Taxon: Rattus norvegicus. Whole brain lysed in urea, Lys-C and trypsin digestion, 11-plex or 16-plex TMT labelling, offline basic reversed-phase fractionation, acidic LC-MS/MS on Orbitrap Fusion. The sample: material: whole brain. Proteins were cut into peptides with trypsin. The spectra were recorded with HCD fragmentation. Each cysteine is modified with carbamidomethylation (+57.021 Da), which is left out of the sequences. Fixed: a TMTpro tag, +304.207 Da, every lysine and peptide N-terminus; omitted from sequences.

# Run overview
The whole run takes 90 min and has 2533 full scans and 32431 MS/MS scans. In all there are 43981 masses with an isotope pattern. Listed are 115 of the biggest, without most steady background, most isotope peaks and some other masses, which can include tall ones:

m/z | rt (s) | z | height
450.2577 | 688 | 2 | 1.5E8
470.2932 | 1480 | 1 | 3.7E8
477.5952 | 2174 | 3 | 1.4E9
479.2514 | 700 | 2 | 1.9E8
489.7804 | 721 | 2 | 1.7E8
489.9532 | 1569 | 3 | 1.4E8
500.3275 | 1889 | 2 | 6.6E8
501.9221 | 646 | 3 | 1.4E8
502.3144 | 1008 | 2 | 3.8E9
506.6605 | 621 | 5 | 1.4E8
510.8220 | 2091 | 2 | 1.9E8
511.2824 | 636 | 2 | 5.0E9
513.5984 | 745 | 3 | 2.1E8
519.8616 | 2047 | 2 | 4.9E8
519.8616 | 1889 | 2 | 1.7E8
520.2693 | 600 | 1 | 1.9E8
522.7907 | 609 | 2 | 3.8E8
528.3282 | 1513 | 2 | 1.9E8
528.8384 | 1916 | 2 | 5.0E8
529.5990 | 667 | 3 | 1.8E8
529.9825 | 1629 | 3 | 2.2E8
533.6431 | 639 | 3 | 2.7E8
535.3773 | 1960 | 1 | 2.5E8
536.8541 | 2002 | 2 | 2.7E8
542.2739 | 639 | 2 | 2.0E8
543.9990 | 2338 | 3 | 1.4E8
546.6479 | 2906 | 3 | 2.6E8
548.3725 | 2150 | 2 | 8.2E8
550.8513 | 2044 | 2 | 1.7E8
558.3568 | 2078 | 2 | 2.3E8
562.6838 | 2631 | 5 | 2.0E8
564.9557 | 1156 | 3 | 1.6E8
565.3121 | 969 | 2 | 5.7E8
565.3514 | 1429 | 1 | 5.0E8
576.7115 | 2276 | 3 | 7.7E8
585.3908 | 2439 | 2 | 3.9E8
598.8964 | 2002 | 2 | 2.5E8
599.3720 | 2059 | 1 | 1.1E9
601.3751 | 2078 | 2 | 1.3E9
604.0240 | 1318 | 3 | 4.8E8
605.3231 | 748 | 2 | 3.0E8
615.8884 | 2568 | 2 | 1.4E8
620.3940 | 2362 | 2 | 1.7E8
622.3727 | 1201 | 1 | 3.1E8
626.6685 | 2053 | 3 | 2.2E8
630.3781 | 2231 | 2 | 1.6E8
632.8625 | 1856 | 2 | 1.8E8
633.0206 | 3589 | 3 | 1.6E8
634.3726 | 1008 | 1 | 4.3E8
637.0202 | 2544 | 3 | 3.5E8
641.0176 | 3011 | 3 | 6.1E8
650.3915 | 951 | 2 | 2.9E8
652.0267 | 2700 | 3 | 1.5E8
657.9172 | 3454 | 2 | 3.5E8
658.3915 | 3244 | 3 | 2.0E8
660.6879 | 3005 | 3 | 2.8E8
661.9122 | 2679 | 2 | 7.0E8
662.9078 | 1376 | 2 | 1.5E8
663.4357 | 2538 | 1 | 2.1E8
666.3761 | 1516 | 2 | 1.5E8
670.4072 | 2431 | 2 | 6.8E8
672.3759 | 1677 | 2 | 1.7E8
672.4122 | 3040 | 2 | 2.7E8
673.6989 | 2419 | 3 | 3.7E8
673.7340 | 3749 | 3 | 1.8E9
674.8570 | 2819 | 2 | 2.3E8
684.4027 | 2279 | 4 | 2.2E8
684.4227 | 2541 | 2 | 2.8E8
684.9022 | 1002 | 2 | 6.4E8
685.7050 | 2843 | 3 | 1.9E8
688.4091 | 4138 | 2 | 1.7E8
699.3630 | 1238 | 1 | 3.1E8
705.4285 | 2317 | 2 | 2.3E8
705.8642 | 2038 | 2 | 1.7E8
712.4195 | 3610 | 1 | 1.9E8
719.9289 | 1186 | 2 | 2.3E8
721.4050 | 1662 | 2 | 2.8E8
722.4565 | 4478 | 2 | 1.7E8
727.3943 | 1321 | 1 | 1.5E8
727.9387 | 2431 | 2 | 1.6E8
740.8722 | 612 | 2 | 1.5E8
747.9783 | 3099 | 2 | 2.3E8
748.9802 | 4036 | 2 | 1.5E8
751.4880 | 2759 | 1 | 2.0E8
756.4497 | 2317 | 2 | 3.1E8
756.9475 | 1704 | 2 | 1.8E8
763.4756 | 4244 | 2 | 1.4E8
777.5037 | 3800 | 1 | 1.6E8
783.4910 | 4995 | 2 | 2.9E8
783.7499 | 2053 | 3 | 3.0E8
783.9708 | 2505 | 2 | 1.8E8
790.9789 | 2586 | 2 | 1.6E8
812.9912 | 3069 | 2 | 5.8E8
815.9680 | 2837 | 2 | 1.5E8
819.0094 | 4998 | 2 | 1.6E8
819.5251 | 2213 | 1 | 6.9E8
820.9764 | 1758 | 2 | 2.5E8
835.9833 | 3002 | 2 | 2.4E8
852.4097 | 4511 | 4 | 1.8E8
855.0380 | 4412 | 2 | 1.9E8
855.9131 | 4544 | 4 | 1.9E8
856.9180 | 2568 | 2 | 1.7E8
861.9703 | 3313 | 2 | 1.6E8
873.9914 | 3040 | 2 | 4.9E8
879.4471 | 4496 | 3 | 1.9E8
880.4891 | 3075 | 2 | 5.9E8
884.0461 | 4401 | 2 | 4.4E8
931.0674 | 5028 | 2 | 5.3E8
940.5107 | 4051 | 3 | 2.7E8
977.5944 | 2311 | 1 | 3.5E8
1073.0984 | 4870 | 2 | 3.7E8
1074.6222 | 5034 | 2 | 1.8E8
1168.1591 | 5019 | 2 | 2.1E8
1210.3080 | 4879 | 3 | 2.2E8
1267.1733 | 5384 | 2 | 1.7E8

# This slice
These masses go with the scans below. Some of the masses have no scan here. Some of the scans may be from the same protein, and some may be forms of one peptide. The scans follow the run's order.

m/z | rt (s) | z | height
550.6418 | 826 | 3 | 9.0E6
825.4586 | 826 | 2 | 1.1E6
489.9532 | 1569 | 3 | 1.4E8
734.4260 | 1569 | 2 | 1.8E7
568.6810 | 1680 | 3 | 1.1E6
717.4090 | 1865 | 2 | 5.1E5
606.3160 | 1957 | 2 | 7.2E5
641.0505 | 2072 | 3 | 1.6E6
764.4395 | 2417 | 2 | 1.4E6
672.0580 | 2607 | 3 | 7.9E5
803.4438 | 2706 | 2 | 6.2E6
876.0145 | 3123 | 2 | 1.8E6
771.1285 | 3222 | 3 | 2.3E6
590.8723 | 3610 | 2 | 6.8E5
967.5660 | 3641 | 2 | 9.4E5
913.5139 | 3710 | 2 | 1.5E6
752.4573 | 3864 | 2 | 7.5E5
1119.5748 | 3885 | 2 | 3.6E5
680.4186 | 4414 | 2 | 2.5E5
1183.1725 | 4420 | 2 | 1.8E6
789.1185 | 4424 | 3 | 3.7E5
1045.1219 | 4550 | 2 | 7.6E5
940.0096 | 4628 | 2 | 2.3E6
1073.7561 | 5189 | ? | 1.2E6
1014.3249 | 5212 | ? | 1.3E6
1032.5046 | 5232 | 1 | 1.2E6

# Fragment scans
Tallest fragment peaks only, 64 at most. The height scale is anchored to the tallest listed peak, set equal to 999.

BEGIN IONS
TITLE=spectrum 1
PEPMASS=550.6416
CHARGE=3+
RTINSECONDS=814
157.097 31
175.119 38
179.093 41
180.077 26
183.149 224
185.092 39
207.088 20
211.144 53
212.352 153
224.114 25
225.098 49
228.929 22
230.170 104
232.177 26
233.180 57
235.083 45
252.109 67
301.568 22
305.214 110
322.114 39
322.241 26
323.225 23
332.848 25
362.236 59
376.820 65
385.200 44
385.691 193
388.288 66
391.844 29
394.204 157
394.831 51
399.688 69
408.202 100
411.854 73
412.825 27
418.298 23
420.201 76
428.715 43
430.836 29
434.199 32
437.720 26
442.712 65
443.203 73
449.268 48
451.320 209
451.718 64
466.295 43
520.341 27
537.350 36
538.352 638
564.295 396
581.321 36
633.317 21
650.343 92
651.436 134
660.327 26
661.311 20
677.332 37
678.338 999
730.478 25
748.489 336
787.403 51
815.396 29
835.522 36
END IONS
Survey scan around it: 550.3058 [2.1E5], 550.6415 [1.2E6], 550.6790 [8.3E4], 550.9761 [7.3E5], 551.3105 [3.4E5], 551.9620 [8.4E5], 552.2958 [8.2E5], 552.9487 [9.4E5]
Candidates:
- GSDNHSPISK, firm
Source protein: Contactin-1 (Cntn1, Q63198)
Fragment annotation: int. SP-CO 157.097 | int. PI-CO 183.149 | int. SP 185.092 | int. HS-H2O 207.088 | int. PI 211.144 | int. NH-CO 224.114 | int. HS 225.098 | int. NH 252.109 | intact tag 305.214 | b1 362.236 | b5-NH3(2+) 399.688 | b5(2+) 408.202 | b6-H2O(2+) 442.712 | b6-NH3(2+) 443.203 | b2 449.268 | y1 451.320 | b6(2+) 451.718 | y2-H2O 520.341 | y2 538.352 | b3 564.295 | a4 650.343 | y3 651.436 | b4-H2O 660.327 | b4-NH3 661.311 | b4 678.338 | y4-H2O 730.478 | y4 748.489 | a5 787.403 | b5 815.396 | y5 835.522

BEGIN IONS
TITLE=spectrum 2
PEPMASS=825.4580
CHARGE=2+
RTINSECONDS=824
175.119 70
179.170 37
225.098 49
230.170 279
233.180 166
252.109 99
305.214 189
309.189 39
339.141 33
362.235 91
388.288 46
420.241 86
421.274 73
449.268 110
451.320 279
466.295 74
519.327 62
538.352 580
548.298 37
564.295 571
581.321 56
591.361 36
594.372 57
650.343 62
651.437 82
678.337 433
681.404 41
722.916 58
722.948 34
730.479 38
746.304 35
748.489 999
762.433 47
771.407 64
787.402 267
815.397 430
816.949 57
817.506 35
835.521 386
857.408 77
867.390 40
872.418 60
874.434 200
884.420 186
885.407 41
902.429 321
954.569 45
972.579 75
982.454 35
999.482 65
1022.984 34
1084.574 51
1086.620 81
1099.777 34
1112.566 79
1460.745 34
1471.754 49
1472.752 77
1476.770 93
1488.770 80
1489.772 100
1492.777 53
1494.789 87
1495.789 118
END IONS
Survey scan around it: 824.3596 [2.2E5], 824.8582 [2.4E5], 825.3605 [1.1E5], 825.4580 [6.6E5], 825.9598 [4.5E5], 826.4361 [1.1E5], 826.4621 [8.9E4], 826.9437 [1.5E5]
Same neutral mass as scan 1, in a different charge state and at about the same time. The peaks in common include that scan's b3, b4, b5, y1, y2, y3, y4 and y5.
Candidates:
- GSDNHSPISK, firm
Source protein: Contactin-1 (Cntn1, Q63198)
Fragment annotation: int. HS 225.098 | int. NH 252.109 | intact tag 305.214 | int. NHS 339.141 | b1 362.235 | a2 421.274 | b2 449.268 | y1 451.320 | y2 538.352 | b3 564.295 | a4 650.343 | y3 651.437 | b4 678.337 | y4-H2O 730.479 | y4 748.489 | a5 787.402 | b5 815.397 | parent-NH3(2+) 816.949 | y5-H2O 817.506 | y5 835.521 | a6 874.434 | b6-H2O 884.420 | b6-NH3 885.407 | b6 902.429 | y6-H2O 954.569 | y6 972.579 | b7-NH3 982.454 | b7 999.482 | a8 1084.574 | y7 1086.620 | b8 1112.566

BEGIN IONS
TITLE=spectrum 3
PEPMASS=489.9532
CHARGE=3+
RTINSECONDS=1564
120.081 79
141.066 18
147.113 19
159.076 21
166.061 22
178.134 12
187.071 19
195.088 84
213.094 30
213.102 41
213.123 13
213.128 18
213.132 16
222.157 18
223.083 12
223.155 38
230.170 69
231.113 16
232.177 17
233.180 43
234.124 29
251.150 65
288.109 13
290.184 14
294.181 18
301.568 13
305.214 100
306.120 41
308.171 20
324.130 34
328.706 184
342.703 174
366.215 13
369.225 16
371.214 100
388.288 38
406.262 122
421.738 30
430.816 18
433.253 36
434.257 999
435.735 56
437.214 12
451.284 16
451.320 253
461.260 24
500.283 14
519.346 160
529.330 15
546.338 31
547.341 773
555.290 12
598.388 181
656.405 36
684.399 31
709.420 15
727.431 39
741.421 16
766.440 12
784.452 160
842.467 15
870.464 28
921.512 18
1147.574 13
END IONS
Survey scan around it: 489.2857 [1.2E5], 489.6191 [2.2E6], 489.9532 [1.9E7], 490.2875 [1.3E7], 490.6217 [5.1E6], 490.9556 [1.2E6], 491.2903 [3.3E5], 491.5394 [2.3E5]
Candidates:
- ELHGEFK, firm
Source protein: Glycoprotein m6b (Gpm6b, A0A0G2JZB8)
Fragment annotation: immonium F 120.081 | int. GE-CO 159.076 | int. GE 187.071 | int. HG 195.088 | int. LH-CO 223.155 | int. LH 251.150 | intact tag 305.214 | int. HGE-H2O 306.120 | int. LHG 308.171 | int. HGE 324.130 | b3(2+) 342.703 | b4(2+) 371.214 | a1 406.262 | b1 434.257 | b5(2+) 435.735 | int. LHGE 437.214 | y1 451.320 | y5(2+) 461.260 | a2 519.346 | b2-H2O 529.330 | b2 547.341 | y2 598.388 | a3 656.405 | b3 684.399 | y3-H2O 709.420 | y3 727.431 | b4 741.421 | y4-H2O 766.440 | y4 784.452 | a5 842.467 | b5 870.464 | y5 921.512

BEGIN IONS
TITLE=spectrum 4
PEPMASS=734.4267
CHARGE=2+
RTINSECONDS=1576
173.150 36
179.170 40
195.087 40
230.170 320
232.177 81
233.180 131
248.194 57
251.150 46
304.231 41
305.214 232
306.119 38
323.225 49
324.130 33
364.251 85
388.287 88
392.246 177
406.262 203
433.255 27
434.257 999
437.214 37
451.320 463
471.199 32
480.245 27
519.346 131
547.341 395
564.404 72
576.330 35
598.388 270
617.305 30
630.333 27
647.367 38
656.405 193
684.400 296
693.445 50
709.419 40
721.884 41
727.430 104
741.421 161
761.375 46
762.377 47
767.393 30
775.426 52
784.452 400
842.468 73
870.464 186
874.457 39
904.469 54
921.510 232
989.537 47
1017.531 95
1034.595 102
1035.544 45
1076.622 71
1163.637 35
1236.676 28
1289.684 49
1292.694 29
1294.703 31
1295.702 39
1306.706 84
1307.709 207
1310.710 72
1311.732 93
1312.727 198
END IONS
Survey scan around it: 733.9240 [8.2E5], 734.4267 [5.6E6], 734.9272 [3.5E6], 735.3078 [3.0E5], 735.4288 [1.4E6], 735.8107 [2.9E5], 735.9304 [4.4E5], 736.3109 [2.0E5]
The same neutral mass as scan 3, at another charge and at about the same time. The peaks in common include scan 3's b3, b4, b5, y1, y2, y3, y4 and y5.
Candidates:
- ELHGEFK, firm
Source protein: Glycoprotein m6b (Gpm6b, A0A0G2JZB8)
Fragment annotation: int. HG 195.087 | int. LH 251.150 | intact tag 305.214 | int. HGE-H2O 306.119 | int. HGE 324.130 | a1 406.262 | b1 434.257 | int. LHGE 437.214 | y1 451.320 | int. HGEF 471.199 | a2 519.346 | b2 547.341 | y2 598.388 | a3 656.405 | b3 684.400 | y3-H2O 709.419 | y3 727.430 | b4 741.421 | y4 784.452 | a5 842.468 | b5 870.464 | y5 921.510 | a6 989.537 | b6 1017.531 | y6 1034.595

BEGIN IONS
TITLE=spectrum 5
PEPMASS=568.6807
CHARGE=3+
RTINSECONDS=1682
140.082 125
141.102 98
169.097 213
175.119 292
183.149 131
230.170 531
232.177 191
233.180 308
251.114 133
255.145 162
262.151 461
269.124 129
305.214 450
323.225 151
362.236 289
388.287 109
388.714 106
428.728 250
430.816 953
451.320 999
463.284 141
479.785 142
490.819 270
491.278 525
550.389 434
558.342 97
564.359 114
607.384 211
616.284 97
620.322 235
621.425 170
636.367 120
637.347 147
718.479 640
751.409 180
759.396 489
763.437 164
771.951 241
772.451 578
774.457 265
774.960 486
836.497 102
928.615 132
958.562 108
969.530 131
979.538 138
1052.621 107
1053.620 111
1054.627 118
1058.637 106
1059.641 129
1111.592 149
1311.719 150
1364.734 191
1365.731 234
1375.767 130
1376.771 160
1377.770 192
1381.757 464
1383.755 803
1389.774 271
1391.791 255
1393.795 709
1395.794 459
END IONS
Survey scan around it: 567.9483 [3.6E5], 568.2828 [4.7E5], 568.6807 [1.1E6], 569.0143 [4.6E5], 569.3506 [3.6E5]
Candidates:
- GEERPLPAVK, firm
Source protein: Bromodomain containing 8 (Brd8, A0A8I6ATL0)
Fragment annotation: intact tag 305.214 | b1 362.236 | b4(2+) 388.714 | b5-NH3(2+) 428.728 | y1 451.320 | a2 463.284 | b2 491.278 | y2 550.389 | y8(2+) 607.384 | b3 620.322 | y3 621.425 | y4 718.479 | b4-NH3 759.396 | y6 928.615 | b6-NH3 969.530

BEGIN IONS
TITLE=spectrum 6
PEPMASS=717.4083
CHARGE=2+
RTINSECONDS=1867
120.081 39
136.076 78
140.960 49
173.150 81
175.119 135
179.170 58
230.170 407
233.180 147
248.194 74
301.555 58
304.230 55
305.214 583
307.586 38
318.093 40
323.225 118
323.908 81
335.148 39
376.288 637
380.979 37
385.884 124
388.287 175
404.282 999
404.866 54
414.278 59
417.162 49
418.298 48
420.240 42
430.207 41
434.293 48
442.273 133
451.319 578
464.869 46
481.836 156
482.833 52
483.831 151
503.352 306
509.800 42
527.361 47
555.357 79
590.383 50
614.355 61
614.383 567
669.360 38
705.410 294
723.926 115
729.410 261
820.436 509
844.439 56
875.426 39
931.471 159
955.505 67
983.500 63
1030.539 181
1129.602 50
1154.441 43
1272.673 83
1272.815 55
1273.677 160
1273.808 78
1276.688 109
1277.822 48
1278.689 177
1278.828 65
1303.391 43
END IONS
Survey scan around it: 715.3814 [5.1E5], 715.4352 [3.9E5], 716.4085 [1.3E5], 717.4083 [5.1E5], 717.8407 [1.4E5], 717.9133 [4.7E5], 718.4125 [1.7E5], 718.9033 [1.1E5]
Candidates:
- VVSDDYK, firm
Source protein: RCG49430 (Pcdhb7, A6J363)
Fragment annotation: immonium Y 136.076 | intact tag 305.214 | int. SDD 318.093 | a1 376.288 | b1 404.282 | int. VSDD 417.162 | y1-NH3 434.293 | y1 451.319 | b2 503.352 | b3 590.383 | y2 614.383 | b4 705.410 | y3 729.410 | b5 820.436 | y4 844.439 | y5 931.471 | a6 955.505 | b6 983.500 | y6 1030.539

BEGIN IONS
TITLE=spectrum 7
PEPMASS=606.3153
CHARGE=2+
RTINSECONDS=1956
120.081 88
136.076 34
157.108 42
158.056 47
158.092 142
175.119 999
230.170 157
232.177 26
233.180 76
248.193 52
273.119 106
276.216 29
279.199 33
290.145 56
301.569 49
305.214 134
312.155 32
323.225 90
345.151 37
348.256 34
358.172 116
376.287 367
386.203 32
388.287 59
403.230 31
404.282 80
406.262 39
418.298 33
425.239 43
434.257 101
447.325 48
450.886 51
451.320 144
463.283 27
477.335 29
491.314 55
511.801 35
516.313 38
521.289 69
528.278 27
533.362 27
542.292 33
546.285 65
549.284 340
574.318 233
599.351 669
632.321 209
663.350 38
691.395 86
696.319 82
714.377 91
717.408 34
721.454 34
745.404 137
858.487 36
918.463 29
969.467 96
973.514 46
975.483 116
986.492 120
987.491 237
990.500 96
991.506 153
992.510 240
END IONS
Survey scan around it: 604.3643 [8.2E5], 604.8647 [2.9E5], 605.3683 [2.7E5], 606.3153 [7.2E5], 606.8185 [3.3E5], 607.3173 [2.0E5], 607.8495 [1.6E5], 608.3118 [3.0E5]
Candidates:
- EDM[Oxidation]IIDR, firm
Source protein: Sodium channel protein type 1 subunit alpha (Scn1a, P04774)
Fragment annotation: y1-H2O 157.108 | y1-NH3 158.092 | y1 175.119 | y2-NH3 273.119 | y2 290.145 | intact tag 305.214 | y3-NH3 386.203 | y3 403.230 | a1 406.262 | b1 434.257 | y4 516.313 | a2 521.289 | b2 549.284 | parent-CH4SO(2+) 574.318 | y5-CH4SO 599.351 | b3-CH4SO 632.321 | y5 663.350 | b3 696.319 | y6-CH4SO 714.377 | b4-CH4SO 745.404 | b5-CH4SO 858.487 | b6-CH4SO 973.514

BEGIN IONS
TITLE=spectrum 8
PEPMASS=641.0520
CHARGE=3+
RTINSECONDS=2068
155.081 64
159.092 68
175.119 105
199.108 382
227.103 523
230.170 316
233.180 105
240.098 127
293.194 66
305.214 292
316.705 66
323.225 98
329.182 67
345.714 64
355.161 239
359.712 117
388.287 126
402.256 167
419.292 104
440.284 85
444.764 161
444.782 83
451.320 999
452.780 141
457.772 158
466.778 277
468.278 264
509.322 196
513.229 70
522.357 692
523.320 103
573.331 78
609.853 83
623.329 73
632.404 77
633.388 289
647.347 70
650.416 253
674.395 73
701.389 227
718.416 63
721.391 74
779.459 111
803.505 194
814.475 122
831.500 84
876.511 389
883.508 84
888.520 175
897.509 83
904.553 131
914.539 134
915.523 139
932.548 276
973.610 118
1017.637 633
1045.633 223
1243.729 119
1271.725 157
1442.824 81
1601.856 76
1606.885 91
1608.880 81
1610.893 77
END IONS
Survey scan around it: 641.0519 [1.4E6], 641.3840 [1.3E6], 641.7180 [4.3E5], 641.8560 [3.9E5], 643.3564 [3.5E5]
Candidates:
- REQITLPEQAK, firm
Source protein: UBX domain-containing protein 7 (Ubxn7, A6IRS3)
Fragment annotation: int. PE-CO 199.108 | int. PE 227.103 | intact tag 305.214 | int. PEQ 355.161 | b3(2+) 359.712 | y1 451.320 | b5-H2O(2+) 457.772 | b5(2+) 466.778 | y2 522.357 | b6(2+) 523.320 | b2-NH3 573.331 | y3-H2O 632.404 | y3-NH3 633.388 | y3 650.416 | b3-NH3 701.389 | b3 718.416 | y4 779.459 | a4 803.505 | b4-NH3 814.475 | b4 831.500 | y5 876.511 | a5 904.553 | b5-H2O 914.539 | b5-NH3 915.523 | b5 932.548 | a6 1017.637 | b6 1045.633 | a8 1243.729 | b8 1271.725 | y10-H2O 1442.824

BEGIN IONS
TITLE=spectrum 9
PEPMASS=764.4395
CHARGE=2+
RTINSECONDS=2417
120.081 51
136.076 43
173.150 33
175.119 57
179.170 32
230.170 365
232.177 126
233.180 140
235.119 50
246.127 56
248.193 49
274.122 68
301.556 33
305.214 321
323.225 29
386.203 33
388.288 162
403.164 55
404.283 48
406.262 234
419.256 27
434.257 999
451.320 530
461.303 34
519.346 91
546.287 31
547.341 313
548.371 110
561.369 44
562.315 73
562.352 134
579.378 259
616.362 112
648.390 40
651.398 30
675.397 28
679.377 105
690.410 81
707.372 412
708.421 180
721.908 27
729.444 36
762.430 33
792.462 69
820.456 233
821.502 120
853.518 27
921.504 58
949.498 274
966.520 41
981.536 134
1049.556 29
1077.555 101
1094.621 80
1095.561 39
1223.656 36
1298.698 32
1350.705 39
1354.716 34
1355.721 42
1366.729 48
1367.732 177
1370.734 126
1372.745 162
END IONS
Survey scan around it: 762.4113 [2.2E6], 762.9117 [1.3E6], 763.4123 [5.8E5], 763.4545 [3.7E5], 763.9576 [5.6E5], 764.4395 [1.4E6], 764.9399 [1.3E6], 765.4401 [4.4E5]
Candidates:
- EICLEQK, good
Source protein: Junction mediating and regulatory protein, p53 cofactor (Jmy, M0R8J3)
Fragment annotation: int. IC-CO 246.127 | int. IC 274.122 | intact tag 305.214 | int. CLE 403.164 | a1 406.262 | b1 434.257 | y1 451.320 | a2 519.346 | b2 547.341 | y2-H2O 561.369 | y2-NH3 562.352 | y2 579.378 | a3 679.377 | y3-H2O 690.410 | b3 707.372 | y3 708.421 | a4 792.462 | b4 820.456 | y4 821.502 | a5 921.504 | b5 949.498 | y5 981.536 | a6 1049.556 | b6 1077.555 | y6 1094.621

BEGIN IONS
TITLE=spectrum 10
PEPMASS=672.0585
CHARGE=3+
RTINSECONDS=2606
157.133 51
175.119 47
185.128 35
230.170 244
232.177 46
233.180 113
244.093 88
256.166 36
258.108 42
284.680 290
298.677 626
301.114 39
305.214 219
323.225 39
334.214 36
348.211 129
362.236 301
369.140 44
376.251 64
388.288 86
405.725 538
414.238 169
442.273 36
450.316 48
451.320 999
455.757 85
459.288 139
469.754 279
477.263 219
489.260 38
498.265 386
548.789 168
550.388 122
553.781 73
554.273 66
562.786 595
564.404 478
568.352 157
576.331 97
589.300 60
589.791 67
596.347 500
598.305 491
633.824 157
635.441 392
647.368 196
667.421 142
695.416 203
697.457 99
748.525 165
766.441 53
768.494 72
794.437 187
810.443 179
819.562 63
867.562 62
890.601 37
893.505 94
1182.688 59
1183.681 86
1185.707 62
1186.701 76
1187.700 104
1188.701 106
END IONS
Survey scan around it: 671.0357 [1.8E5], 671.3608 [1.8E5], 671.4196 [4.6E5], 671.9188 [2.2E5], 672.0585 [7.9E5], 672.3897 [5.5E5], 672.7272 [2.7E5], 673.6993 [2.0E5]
Candidates:
- GPHVDQGEAALALK, firm
Source protein: Epidermal growth factor receptor kinase substrate 8 (Eps8, F1M3L7)
Fragment annotation: int. AL-CO 157.133 | int. AL 185.128 | int. DQ 244.093 | int. AAL 256.166 | int. GEA 258.108 | b3(2+) 298.677 | int. DQG 301.114 | intact tag 305.214 | b4(2+) 348.211 | b1 362.236 | b5(2+) 405.725 | y1 451.320 | b2 459.288 | b6(2+) 469.754 | b7-H2O(2+) 489.260 | b7(2+) 498.265 | b8-H2O(2+) 553.781 | b8-NH3(2+) 554.273 | b8(2+) 562.786 | y2 564.404 | a3 568.352 | b9-H2O(2+) 589.300 | b9-NH3(2+) 589.791 | b3 596.347 | b9(2+) 598.305 | b10(2+) 633.824 | y3 635.441 | a4 667.421 | b4 695.416 | y4 748.525 | b5 810.443 | y5 819.562 | y6 890.601 | y9-H2O 1186.701 | y9-NH3 1187.700 | y9-NH3 isotope 1188.701
Apparently also in the isolation window: GDVAFVK (2+), giving b2 477.263 | y2 550.388 | b3 576.331 | b4 647.368 | y3 697.457 | y4 768.494 | b5 794.437 | y5 867.562 | b6 893.505

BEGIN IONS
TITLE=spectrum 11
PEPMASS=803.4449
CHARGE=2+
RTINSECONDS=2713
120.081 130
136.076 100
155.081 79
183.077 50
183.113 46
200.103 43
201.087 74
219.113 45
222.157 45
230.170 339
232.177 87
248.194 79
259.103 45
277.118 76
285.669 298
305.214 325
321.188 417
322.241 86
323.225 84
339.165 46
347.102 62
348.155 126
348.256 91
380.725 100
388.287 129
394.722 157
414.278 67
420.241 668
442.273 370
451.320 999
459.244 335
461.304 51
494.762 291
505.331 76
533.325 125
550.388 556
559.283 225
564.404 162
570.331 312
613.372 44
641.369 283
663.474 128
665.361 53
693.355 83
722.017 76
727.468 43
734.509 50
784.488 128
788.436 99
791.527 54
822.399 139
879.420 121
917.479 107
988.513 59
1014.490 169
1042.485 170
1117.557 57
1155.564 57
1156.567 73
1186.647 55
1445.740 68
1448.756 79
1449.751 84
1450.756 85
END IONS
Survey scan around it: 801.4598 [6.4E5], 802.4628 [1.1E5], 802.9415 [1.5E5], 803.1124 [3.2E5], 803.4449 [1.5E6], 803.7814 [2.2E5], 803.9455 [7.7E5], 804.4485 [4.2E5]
Candidates:
- DICEGYLK, firm
Source protein: Rho guanine nucleotide exchange factor 9 (Arhgef9, Q9QX73)
Fragment annotation: immonium Y 136.076 | intact tag 305.214 | int. CEG 347.102 | b1 420.241 | y1 451.320 | a2 505.331 | b2 533.325 | y2 564.404 | a3 665.361 | b3 693.355 | y3 727.468 | y4 784.488 | b4 822.399 | b5 879.420 | a6 1014.490 | b6 1042.485 | b7 1155.564 | b7 isotope 1156.567 | y7 1186.647

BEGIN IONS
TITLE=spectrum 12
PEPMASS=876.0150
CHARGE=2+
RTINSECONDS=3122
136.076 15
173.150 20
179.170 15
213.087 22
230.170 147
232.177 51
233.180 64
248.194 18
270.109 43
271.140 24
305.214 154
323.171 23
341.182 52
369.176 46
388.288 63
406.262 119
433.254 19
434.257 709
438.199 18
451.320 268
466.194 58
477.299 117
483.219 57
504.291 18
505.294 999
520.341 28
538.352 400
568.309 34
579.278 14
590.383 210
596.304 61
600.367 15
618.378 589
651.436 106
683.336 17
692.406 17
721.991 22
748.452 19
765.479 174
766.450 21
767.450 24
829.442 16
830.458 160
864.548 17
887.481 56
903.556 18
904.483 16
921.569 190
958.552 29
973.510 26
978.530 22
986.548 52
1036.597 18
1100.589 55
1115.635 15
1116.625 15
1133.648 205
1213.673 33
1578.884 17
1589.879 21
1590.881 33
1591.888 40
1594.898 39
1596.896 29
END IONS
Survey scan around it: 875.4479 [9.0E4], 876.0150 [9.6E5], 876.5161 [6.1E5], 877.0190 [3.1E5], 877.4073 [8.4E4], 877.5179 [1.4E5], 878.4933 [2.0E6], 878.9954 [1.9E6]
Candidates:
- EALPDGVNISK, firm
Source protein: DNA polymerase epsilon subunit 3 (Pole3, Q642A5)
Fragment annotation: int. PD 213.087 | int. PDG 270.109 | int. GVN 271.140 | intact tag 305.214 | int. PDGV 369.176 | a1 406.262 | b1 434.257 | y1 451.320 | a2 477.299 | int. PDGVN 483.219 | b2 505.294 | y2-H2O 520.341 | y2 538.352 | a3 590.383 | int. PDGVNI 596.304 | b3-H2O 600.367 | b3 618.378 | y3 651.436 | y4-NH3 748.452 | y4 765.479 | b5 830.458 | y5 864.548 | b6 887.481 | y6-H2O 903.556 | y6 921.569 | a7 958.552 | b7 986.548 | y7 1036.597 | b8 1100.589 | y8-H2O 1115.635 | y8-NH3 1116.625 | y8 1133.648 | b9 1213.673

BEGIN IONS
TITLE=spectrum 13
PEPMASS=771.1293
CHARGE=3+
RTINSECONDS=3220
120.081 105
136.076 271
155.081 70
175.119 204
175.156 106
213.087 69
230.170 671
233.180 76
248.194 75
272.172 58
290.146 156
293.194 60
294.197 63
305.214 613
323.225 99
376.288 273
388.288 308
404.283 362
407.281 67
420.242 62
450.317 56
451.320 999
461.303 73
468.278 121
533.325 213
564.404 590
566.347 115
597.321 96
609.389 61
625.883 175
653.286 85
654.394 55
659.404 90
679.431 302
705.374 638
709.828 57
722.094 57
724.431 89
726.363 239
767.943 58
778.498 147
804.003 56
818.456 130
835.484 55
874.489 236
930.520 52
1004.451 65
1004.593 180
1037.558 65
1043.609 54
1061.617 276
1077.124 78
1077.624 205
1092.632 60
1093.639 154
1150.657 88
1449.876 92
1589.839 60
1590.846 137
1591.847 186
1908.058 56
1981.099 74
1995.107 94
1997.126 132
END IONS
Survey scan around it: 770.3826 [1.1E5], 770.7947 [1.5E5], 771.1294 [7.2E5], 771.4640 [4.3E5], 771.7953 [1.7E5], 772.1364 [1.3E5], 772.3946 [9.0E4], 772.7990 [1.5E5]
Candidates:
- VEGDLKGPEVDIK, firm
Source protein: AHNAK nucleoprotein (Ahnak, A0ABK0LFP9)
Fragment annotation: int. GP 155.081 | intact tag 305.214 | a1 376.288 | b1 404.283 | y1 451.320 | b2 533.325 | y2 564.404 | b6(2+) 625.883 | b7(2+) 654.394 | y3 679.431 | b4 705.374 | y4 778.498 | y9(2+) 804.003 | b5 818.456 | b11(2+) 874.489 | y6 1004.593 | y7-H2O 1043.609 | y7 1061.617

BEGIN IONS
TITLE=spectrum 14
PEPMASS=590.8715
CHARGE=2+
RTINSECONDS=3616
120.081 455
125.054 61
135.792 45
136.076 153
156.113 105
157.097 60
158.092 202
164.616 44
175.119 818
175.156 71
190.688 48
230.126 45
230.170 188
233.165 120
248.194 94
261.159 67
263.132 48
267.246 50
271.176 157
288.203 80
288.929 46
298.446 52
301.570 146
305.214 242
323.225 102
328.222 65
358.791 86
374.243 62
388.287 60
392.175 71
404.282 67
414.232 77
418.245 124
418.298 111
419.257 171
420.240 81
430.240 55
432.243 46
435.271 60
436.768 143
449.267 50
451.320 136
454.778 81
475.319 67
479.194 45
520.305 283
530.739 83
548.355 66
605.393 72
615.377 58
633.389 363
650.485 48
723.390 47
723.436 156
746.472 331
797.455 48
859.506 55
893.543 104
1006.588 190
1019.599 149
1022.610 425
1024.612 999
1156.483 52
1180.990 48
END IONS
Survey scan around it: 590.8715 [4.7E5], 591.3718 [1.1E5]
Candidates:
- NTILFLR, fair
- NTLIFIR, speculative
The I/L forms fit the peaks equally well.
Source protein: LIM and calponin homology domains 1 (Limch1, A0A8I5XVC5)
Fragment annotation (top candidate): immonium F 120.081 | y1-NH3 158.092 | y1 175.119 | y2-NH3 271.176 | y2 288.203 | intact tag 305.214 | int. TIL 328.222 | int. ILF 374.243 | y3-NH3 418.245 | b1 419.257 | y3 435.271 | b2 520.305 | y4 548.355 | a3 605.393 | b3-H2O 615.377 | b3 633.389 | b4 746.472 | b5 893.543

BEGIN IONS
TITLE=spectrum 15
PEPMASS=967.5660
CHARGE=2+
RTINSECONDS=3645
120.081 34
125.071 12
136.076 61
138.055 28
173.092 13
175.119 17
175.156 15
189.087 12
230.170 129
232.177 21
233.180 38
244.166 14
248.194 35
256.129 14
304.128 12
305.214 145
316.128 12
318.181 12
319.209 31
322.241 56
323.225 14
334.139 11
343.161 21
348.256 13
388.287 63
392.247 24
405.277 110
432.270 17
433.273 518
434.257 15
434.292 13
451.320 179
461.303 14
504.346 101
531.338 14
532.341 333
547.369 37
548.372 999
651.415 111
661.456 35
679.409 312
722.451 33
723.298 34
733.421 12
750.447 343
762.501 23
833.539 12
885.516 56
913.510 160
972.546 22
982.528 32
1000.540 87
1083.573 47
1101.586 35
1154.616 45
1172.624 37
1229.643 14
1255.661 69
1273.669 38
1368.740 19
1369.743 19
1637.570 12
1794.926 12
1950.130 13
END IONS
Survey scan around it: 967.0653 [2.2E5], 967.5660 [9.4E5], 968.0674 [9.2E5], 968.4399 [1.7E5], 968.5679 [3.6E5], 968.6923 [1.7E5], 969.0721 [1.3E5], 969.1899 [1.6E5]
Candidates:
- QVFAYSTATIPK, firm
Source protein: Enhancer trap locus 4 (Etl4, A0A8I6GEH8)
Fragment annotation: immonium F 120.081 | immonium Y 136.076 | int. TA 173.092 | int. ST 189.087 | intact tag 305.214 | int. VFA 318.181 | a1 405.277 | b1 433.273 | y1-NH3 434.292 | y1 451.320 | a2 504.346 | b2 532.341 | y2 548.372 | a3 651.415 | y3 661.456 | b3 679.409 | a4 722.451 | b4-NH3 733.421 | b4 750.447 | y4 762.501 | y5 833.539 | a5 885.516 | b5 913.510 | a6 972.546 | b6-H2O 982.528 | b6 1000.540 | b7-H2O 1083.573 | b7 1101.586 | b8-H2O 1154.616 | b8 1172.624 | b9-H2O 1255.661 | b9 1273.669 | b10-H2O 1368.740 | b10-H2O isotope 1369.743

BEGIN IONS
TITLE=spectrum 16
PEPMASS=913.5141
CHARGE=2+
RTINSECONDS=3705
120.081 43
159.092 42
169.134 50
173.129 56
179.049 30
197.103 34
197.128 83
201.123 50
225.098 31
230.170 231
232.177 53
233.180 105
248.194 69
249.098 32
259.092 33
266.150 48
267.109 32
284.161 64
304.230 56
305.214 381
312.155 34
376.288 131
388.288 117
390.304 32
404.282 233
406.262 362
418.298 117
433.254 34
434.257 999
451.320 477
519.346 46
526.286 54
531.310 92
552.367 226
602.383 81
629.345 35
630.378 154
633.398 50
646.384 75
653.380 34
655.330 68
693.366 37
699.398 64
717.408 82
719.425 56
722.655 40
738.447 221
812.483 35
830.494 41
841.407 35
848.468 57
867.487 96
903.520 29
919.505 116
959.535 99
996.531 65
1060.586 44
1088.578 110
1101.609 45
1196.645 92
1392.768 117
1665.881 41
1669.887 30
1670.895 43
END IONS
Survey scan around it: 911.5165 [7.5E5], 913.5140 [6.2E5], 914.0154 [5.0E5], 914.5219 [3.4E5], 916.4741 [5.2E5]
Candidates:
- EPVSLEEWTK, firm
Source protein: TBC1 domain family, member 15 (Tbc1d15, F7EZ89)
Fragment annotation: immonium W 159.092 | int. PV-CO 169.134 | int. SL-CO 173.129 | int. PV 197.128 | int. SL 201.123 | int. EE 259.092 | int. PVS-H2O 266.150 | int. PVS 284.161 | intact tag 305.214 | a1 406.262 | b1 434.257 | y1 451.320 | int. PVSLE 526.286 | b2 531.310 | y2 552.367 | a3 602.383 | b3 630.378 | int. PVSLEE 655.330 | b4-H2O 699.398 | b4 717.408 | y3 738.447 | b5-H2O 812.483 | b5 830.494 | y4 867.487 | b6 959.535 | y5 996.531 | a7 1060.586 | b7 1088.578 | y7 1196.645 | y9 1392.768

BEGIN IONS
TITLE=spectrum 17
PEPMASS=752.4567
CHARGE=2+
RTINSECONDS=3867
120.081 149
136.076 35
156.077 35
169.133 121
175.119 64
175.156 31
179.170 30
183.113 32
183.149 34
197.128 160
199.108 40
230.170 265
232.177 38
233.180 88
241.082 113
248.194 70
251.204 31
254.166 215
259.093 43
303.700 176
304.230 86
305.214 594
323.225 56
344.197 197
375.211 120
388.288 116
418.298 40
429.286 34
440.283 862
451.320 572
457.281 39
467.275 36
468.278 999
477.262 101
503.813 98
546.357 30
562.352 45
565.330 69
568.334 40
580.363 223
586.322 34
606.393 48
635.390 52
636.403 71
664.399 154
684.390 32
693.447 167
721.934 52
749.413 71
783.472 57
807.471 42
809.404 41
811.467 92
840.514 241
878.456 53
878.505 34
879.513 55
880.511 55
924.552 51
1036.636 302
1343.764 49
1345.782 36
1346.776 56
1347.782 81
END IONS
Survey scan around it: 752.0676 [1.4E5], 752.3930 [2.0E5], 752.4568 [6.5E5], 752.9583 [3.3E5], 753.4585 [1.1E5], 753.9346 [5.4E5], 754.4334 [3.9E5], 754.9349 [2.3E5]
Candidates:
- YPVFLEK, firm
Source protein: 26S proteasome non-ATPase regulatory subunit 5 (Psmd5, G3V8G2)
Fragment annotation: immonium F 120.081 | immonium Y 136.076 | int. PV-CO 169.133 | int. PV 197.128 | intact tag 305.214 | int. PVF 344.197 | a1 440.283 | y1 451.320 | int. PVFL 457.281 | b1 468.278 | y2-H2O 562.352 | b2 565.330 | y2 580.363 | int. PVFLE 586.322 | a3 636.403 | b3 664.399 | y3 693.447 | a4 783.472 | b4 811.467 | y4 840.514 | b5 924.552 | y6 1036.636

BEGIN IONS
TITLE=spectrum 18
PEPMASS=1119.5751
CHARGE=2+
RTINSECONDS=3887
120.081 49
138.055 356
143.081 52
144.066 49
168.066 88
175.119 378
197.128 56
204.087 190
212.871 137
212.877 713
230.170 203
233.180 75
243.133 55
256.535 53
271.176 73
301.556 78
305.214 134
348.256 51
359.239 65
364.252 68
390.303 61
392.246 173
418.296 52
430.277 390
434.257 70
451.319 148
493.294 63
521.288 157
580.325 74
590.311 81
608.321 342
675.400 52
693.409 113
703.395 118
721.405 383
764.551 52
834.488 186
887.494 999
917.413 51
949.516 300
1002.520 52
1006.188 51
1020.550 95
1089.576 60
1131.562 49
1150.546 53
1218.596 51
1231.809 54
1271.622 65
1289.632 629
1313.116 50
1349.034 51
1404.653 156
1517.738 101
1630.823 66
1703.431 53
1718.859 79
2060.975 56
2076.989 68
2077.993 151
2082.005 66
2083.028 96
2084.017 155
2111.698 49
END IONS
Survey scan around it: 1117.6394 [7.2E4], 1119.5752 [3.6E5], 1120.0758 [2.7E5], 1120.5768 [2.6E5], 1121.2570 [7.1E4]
Candidates:
- SESLIDASEDSQLEAAIR, firm
Source protein: UBX domain-containing protein 7 (Ubxn7, A6IRS3)
Fragment annotation: int. AA 143.081 | y1 175.119 | int. LE 243.133 | y2-NH3 271.176 | intact tag 305.214 | y3 359.239 | a1 364.252 | b1 392.246 | y4 430.277 | a2 493.294 | b2 521.288 | a3 580.325 | b3-H2O 590.311 | b3 608.321 | a4 693.409 | b4-H2O 703.395 | b4 721.405 | b5 834.488 | y8 887.494 | b6 949.516 | y9 1002.520 | b7 1020.550 | b8-H2O 1089.576 | y10 1131.562 | y11 1218.596 | y12-H2O 1271.622 | y12 1289.632 | y13 1404.653 | y14 1517.738 | y15 1630.823

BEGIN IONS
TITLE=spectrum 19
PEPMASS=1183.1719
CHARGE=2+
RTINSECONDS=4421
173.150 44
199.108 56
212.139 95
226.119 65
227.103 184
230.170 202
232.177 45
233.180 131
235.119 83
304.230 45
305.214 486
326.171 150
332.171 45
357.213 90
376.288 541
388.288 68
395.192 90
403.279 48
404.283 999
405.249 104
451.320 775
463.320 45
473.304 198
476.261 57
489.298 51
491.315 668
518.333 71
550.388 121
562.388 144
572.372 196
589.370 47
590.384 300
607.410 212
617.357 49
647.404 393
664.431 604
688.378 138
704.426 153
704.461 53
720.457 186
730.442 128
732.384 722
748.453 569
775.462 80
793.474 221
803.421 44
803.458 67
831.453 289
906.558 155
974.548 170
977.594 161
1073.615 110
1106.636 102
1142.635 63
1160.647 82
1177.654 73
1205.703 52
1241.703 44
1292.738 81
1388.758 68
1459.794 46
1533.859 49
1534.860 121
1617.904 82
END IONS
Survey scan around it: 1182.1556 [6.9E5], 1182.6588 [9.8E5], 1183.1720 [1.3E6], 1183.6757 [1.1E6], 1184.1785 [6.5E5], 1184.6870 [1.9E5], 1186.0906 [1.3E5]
Candidates:
- VSVGTPEVSVEALEGGVK, firm
Source protein: AHNAK nucleoprotein (Ahnak, A0ABK0LFP9)
Fragment annotation: int. TP 199.108 | int. PE 227.103 | intact tag 305.214 | int. PEV 326.171 | a1 376.288 | b1 404.283 | y1 451.320 | a2 463.320 | b2-H2O 473.304 | b2 491.315 | y2 550.388 | a3 562.388 | b3-H2O 572.372 | b3 590.384 | y3 607.410 | b4 647.404 | y4 664.431 | a5 720.457 | b5-H2O 730.442 | b5 748.453 | y5-H2O 775.462 | y5 793.474 | y6 906.558 | b7 974.548 | y7 977.594 | b8 1073.615 | y8 1106.636 | b9-H2O 1142.635 | b9 1160.647 | y9 1205.703 | b10-H2O 1241.703 | y10 1292.738 | b11 1388.758 | b12 1459.794 | y13 1617.904

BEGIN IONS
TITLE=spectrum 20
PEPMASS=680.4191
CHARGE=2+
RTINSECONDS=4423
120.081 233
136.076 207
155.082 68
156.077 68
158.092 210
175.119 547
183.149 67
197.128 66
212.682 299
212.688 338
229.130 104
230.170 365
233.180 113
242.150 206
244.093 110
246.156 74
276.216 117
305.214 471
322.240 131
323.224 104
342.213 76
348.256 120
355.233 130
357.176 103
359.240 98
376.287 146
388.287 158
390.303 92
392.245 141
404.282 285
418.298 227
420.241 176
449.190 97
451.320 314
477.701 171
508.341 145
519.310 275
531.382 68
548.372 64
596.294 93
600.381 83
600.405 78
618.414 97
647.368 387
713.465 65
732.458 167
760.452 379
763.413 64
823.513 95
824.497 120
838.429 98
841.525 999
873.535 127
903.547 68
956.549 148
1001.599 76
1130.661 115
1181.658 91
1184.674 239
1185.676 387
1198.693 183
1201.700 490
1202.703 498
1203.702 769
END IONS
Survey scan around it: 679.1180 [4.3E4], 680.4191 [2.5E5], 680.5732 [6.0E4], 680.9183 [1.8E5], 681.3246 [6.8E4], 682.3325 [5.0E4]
Candidates:
- VDQLLQLAR, firm
Source protein: ATP-binding cassette sub-family B member 10, mitochondrial (Abcb10, Q5FVL8)
Fragment annotation: y1-NH3 158.092 | y1 175.119 | y2-NH3 229.130 | y2 246.156 | intact tag 305.214 | y3-NH3 342.213 | int. QLL 355.233 | int. DQL 357.176 | y3 359.240 | a1 376.287 | b1 404.282 | b2 519.310 | y5 600.381 | b3 647.368 | y6 713.465 | a4 732.458 | b4 760.452 | y7-NH3 824.497 | y7 841.525 | b5 873.535 | y8 956.549 | b6 1001.599

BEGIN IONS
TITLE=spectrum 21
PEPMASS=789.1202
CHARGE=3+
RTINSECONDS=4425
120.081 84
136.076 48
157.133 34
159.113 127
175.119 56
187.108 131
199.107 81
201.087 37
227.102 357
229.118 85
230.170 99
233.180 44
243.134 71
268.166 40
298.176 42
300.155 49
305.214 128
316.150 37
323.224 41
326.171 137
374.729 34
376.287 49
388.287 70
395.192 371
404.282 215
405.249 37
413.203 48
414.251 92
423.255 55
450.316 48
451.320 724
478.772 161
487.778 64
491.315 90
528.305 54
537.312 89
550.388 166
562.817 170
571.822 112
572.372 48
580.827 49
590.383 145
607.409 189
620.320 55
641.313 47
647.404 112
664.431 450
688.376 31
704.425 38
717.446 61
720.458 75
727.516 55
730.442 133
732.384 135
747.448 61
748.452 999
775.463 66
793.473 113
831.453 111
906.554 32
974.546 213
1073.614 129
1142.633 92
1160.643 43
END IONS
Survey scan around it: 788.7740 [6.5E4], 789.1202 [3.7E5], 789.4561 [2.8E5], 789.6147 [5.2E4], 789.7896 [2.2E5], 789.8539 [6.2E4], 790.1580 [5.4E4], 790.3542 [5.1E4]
The same neutral mass as scan 19, in a different charge state and at about the same time. The peaks in common include scan 19's b8, b9, y1, y2, y3, y4, y5 and y6.
Candidates:
- VSVGTPEVSVEALEGGVK, firm
Source protein: AHNAK nucleoprotein (Ahnak, A0ABK0LFP9)
Fragment annotation: int. SV-CO 159.113 | int. SV 187.108 | int. TP 199.107 | int. EA 201.087 | int. PE 227.102 | int. EV 229.118 | int. LE 243.134 | int. VEA 300.155 | intact tag 305.214 | int. EVS 316.150 | int. PEV 326.171 | a1 376.287 | b1 404.282 | int. PEVS 413.203 | y1 451.320 | b2 491.315 | y2 550.388 | b3-H2O 572.372 | b3 590.383 | y3 607.409 | int. PEVSVE 641.313 | b4 647.404 | y4 664.431 | a5 720.458 | b5-H2O 730.442 | b5 748.452 | y5-H2O 775.463 | y5 793.473 | y6 906.554 | b7 974.546 | b8 1073.614 | b9-H2O 1142.633 | b9 1160.643

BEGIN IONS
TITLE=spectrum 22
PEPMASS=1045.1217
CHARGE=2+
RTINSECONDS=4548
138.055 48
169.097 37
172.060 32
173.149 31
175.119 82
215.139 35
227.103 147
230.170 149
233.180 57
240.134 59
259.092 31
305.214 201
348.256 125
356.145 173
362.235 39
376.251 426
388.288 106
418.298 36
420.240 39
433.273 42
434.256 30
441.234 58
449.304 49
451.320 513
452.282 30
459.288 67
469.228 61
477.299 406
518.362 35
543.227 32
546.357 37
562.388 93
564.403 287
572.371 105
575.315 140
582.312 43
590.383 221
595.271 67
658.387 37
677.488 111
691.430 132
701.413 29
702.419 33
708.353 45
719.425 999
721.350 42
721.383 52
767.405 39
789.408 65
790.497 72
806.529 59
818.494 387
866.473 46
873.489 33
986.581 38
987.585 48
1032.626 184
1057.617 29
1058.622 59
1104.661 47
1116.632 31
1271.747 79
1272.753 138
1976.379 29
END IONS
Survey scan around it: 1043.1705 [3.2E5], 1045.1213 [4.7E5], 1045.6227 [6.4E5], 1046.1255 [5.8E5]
Candidates:
- ATIEVPAAPEEILK, firm
Source protein: Rho GTPase-activating protein 7 (Dlc1, Q63744)
Fragment annotation: int. PA 169.097 | int. TI 215.139 | int. PE 227.103 | int. PAA 240.134 | int. EE 259.092 | intact tag 305.214 | a1 348.256 | int. PEE 356.145 | b1 376.251 | a2 449.304 | y1 451.320 | b2-H2O 459.288 | int. PEEI 469.228 | b2 477.299 | a3 562.388 | y2 564.403 | b3-H2O 572.371 | int. PEEIL 582.312 | b3 590.383 | int. PAAPEE 595.271 | y3 677.488 | a4 691.430 | b4-H2O 701.413 | b4 719.425 | a5 790.497 | y4 806.529 | b5 818.494 | b7 986.581 | y6 1032.626 | b8 1057.617 | y9 1271.747

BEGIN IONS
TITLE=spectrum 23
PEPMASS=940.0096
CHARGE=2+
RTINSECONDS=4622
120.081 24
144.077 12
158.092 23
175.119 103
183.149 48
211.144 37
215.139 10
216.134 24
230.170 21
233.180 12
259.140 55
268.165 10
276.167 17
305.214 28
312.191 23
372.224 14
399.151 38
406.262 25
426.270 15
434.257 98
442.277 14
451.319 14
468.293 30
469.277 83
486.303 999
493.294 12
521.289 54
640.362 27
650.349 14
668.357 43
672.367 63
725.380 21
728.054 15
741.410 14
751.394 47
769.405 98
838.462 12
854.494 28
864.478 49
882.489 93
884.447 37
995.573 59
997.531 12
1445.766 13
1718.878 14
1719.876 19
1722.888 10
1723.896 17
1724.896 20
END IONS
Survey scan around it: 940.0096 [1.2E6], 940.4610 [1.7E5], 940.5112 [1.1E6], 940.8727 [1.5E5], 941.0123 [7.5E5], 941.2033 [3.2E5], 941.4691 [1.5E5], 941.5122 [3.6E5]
Candidates:
- ESFTLLPDADPLTR, firm
Source protein: Junction mediating and regulatory protein, p53 cofactor (Jmy, M0R8J3)
Fragment annotation: immonium F 120.081 | y1-NH3 158.092 | y1 175.119 | int. LP-CO 183.149 | int. LP 211.144 | int. TL 215.139 | y2-NH3 259.140 | y2 276.167 | intact tag 305.214 | int. PLT 312.191 | y3-NH3 372.224 | int. PDAD 399.151 | a1 406.262 | b1 434.257 | y4-H2O 468.293 | y4-NH3 469.277 | y4 486.303 | a2 493.294 | b2 521.289 | a3 640.362 | b3-H2O 650.349 | b3 668.357 | y6 672.367 | a4 741.410 | b4-H2O 751.394 | b4 769.405 | a5 854.494 | b5-H2O 864.478 | b5 882.489 | y8 884.447 | b6 995.573 | y9 997.531 | y13 1445.766

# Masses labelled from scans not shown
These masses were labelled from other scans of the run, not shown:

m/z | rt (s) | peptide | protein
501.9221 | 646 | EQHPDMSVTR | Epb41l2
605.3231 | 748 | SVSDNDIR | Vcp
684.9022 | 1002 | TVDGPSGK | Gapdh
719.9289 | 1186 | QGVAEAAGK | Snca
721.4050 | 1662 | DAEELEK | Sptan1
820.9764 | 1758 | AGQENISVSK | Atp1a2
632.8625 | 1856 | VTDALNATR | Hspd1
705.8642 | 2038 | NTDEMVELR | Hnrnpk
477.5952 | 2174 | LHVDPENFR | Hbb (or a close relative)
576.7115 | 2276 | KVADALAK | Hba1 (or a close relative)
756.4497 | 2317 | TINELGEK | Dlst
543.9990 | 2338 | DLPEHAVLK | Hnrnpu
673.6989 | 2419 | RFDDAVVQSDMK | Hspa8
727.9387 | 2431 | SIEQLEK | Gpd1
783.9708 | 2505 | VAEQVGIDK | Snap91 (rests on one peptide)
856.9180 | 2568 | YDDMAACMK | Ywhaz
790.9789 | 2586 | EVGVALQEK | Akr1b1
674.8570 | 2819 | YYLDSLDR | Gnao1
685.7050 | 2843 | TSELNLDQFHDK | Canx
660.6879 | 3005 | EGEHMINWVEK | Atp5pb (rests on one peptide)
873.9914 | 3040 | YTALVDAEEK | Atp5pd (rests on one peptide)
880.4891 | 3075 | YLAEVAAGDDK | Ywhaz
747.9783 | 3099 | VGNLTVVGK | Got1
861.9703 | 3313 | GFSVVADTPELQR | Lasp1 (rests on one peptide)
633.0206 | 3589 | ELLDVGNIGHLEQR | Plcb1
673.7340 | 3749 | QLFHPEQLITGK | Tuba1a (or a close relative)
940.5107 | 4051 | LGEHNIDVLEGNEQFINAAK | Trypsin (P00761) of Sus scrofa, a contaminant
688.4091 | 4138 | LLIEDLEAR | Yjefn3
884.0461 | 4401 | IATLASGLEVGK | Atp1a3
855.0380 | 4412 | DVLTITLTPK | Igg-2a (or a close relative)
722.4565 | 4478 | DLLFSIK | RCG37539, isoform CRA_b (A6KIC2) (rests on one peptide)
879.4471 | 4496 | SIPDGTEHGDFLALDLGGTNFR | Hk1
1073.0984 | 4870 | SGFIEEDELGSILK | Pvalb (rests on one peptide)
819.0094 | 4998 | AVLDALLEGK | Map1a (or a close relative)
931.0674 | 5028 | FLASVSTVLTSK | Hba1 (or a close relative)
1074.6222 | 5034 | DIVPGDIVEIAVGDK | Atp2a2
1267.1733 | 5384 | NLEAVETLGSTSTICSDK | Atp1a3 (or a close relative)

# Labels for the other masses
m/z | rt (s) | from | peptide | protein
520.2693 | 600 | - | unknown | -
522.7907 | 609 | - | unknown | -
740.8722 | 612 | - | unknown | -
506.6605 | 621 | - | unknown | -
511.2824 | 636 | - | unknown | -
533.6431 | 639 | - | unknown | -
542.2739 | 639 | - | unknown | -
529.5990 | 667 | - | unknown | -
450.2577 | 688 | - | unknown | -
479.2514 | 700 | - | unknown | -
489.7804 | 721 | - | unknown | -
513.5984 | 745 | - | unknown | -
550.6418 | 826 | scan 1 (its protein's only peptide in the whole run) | GSDNHSPISK | Cntn1 (rests on one peptide)
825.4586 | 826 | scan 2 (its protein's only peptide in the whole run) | GSDNHSPISK | Cntn1 (rests on one peptide)
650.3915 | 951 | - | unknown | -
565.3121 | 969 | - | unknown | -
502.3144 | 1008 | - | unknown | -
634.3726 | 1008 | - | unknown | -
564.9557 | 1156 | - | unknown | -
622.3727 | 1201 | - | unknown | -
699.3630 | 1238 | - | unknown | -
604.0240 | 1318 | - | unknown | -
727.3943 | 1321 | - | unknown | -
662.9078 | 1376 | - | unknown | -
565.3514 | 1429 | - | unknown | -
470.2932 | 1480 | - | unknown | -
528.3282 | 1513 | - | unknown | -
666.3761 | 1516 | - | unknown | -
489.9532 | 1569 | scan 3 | ELHGEFK | Gpm6b
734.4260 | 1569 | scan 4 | ELHGEFK | Gpm6b
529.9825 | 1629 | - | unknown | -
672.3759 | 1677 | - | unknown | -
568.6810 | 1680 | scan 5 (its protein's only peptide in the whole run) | GEERPLPAVK | Brd8 (rests on one peptide)
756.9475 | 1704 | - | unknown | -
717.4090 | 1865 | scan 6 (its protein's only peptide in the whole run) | VVSDDYK | Pcdhb7 (rests on one peptide)
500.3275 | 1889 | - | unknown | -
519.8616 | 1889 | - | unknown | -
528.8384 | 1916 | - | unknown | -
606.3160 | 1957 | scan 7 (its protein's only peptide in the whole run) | EDM[Oxidation]IIDR | Scn1a (rests on one peptide)
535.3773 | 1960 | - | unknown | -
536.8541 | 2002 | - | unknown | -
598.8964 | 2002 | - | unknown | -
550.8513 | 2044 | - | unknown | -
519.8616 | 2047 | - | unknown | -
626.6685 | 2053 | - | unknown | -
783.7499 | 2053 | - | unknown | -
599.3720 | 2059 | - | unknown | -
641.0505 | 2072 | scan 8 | REQITLPEQAK | Ubxn7
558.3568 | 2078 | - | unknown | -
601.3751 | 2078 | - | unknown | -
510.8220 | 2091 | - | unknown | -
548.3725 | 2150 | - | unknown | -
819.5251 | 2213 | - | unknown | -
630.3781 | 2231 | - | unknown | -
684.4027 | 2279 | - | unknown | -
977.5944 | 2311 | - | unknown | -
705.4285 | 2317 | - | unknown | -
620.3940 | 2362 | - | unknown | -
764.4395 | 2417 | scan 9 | EICLEQK | Jmy
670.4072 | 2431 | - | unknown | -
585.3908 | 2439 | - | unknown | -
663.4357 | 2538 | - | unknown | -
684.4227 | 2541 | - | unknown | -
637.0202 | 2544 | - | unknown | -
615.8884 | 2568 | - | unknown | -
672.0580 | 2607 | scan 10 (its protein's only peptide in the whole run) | GPHVDQGEAALALK | Eps8 (rests on one peptide)
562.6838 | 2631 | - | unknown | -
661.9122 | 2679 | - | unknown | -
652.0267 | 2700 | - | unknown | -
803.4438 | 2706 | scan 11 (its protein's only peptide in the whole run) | DICEGYLK | Arhgef9 (rests on one peptide)
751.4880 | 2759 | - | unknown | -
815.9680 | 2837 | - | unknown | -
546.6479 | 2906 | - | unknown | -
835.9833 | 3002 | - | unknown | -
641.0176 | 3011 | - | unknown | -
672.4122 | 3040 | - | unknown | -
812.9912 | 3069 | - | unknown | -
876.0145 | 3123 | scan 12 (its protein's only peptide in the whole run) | EALPDGVNISK | Pole3 (rests on one peptide)
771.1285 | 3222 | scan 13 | VEGDLKGPEVDIK | Ahnak
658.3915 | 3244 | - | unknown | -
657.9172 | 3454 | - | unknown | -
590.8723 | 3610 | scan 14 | NTILFLR (I or L uncertain) | Limch1
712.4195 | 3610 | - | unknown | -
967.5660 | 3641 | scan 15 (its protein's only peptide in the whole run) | QVFAYSTATIPK | Etl4 (rests on one peptide)
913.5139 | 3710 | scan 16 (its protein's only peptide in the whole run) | EPVSLEEWTK | Tbc1d15 (rests on one peptide)
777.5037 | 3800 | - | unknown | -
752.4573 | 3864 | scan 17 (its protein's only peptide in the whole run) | YPVFLEK | Psmd5 (rests on one peptide)
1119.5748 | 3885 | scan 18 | SESLIDASEDSQLEAAIR | Ubxn7
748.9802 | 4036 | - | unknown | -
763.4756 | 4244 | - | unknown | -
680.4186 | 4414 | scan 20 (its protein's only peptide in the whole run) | VDQLLQLAR | Abcb10 (rests on one peptide)
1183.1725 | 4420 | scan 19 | VSVGTPEVSVEALEGGVK | Ahnak
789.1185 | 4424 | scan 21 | VSVGTPEVSVEALEGGVK | Ahnak
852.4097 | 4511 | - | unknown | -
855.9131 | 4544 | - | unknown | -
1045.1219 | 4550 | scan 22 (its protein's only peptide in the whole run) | ATIEVPAAPEEILK | Dlc1 (rests on one peptide)
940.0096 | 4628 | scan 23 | ESFTLLPDADPLTR | Jmy
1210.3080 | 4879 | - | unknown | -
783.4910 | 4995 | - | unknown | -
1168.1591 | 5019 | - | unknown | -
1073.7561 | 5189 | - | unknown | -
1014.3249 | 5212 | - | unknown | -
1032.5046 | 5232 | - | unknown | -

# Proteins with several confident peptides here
- Scans 8 and 18: 2 peptides of UBX domain-containing protein 7 (Ubxn7, A6IRS3). These scans cover residues 279-296 and 425-435 of its 490 residues.
- Scans 9 and 23: 2 peptides of Junction mediating and regulatory protein, p53 cofactor (Jmy, M0R8J3). These scans cover residues 483-489 and 935-948 of its 978 residues.
- Scans 13, 19 and 21: 2 peptides of AHNAK nucleoprotein (Ahnak, A0ABK0LFP9). These scans cover residues 2297-2309 and 5187-5204 of its 5678 residues.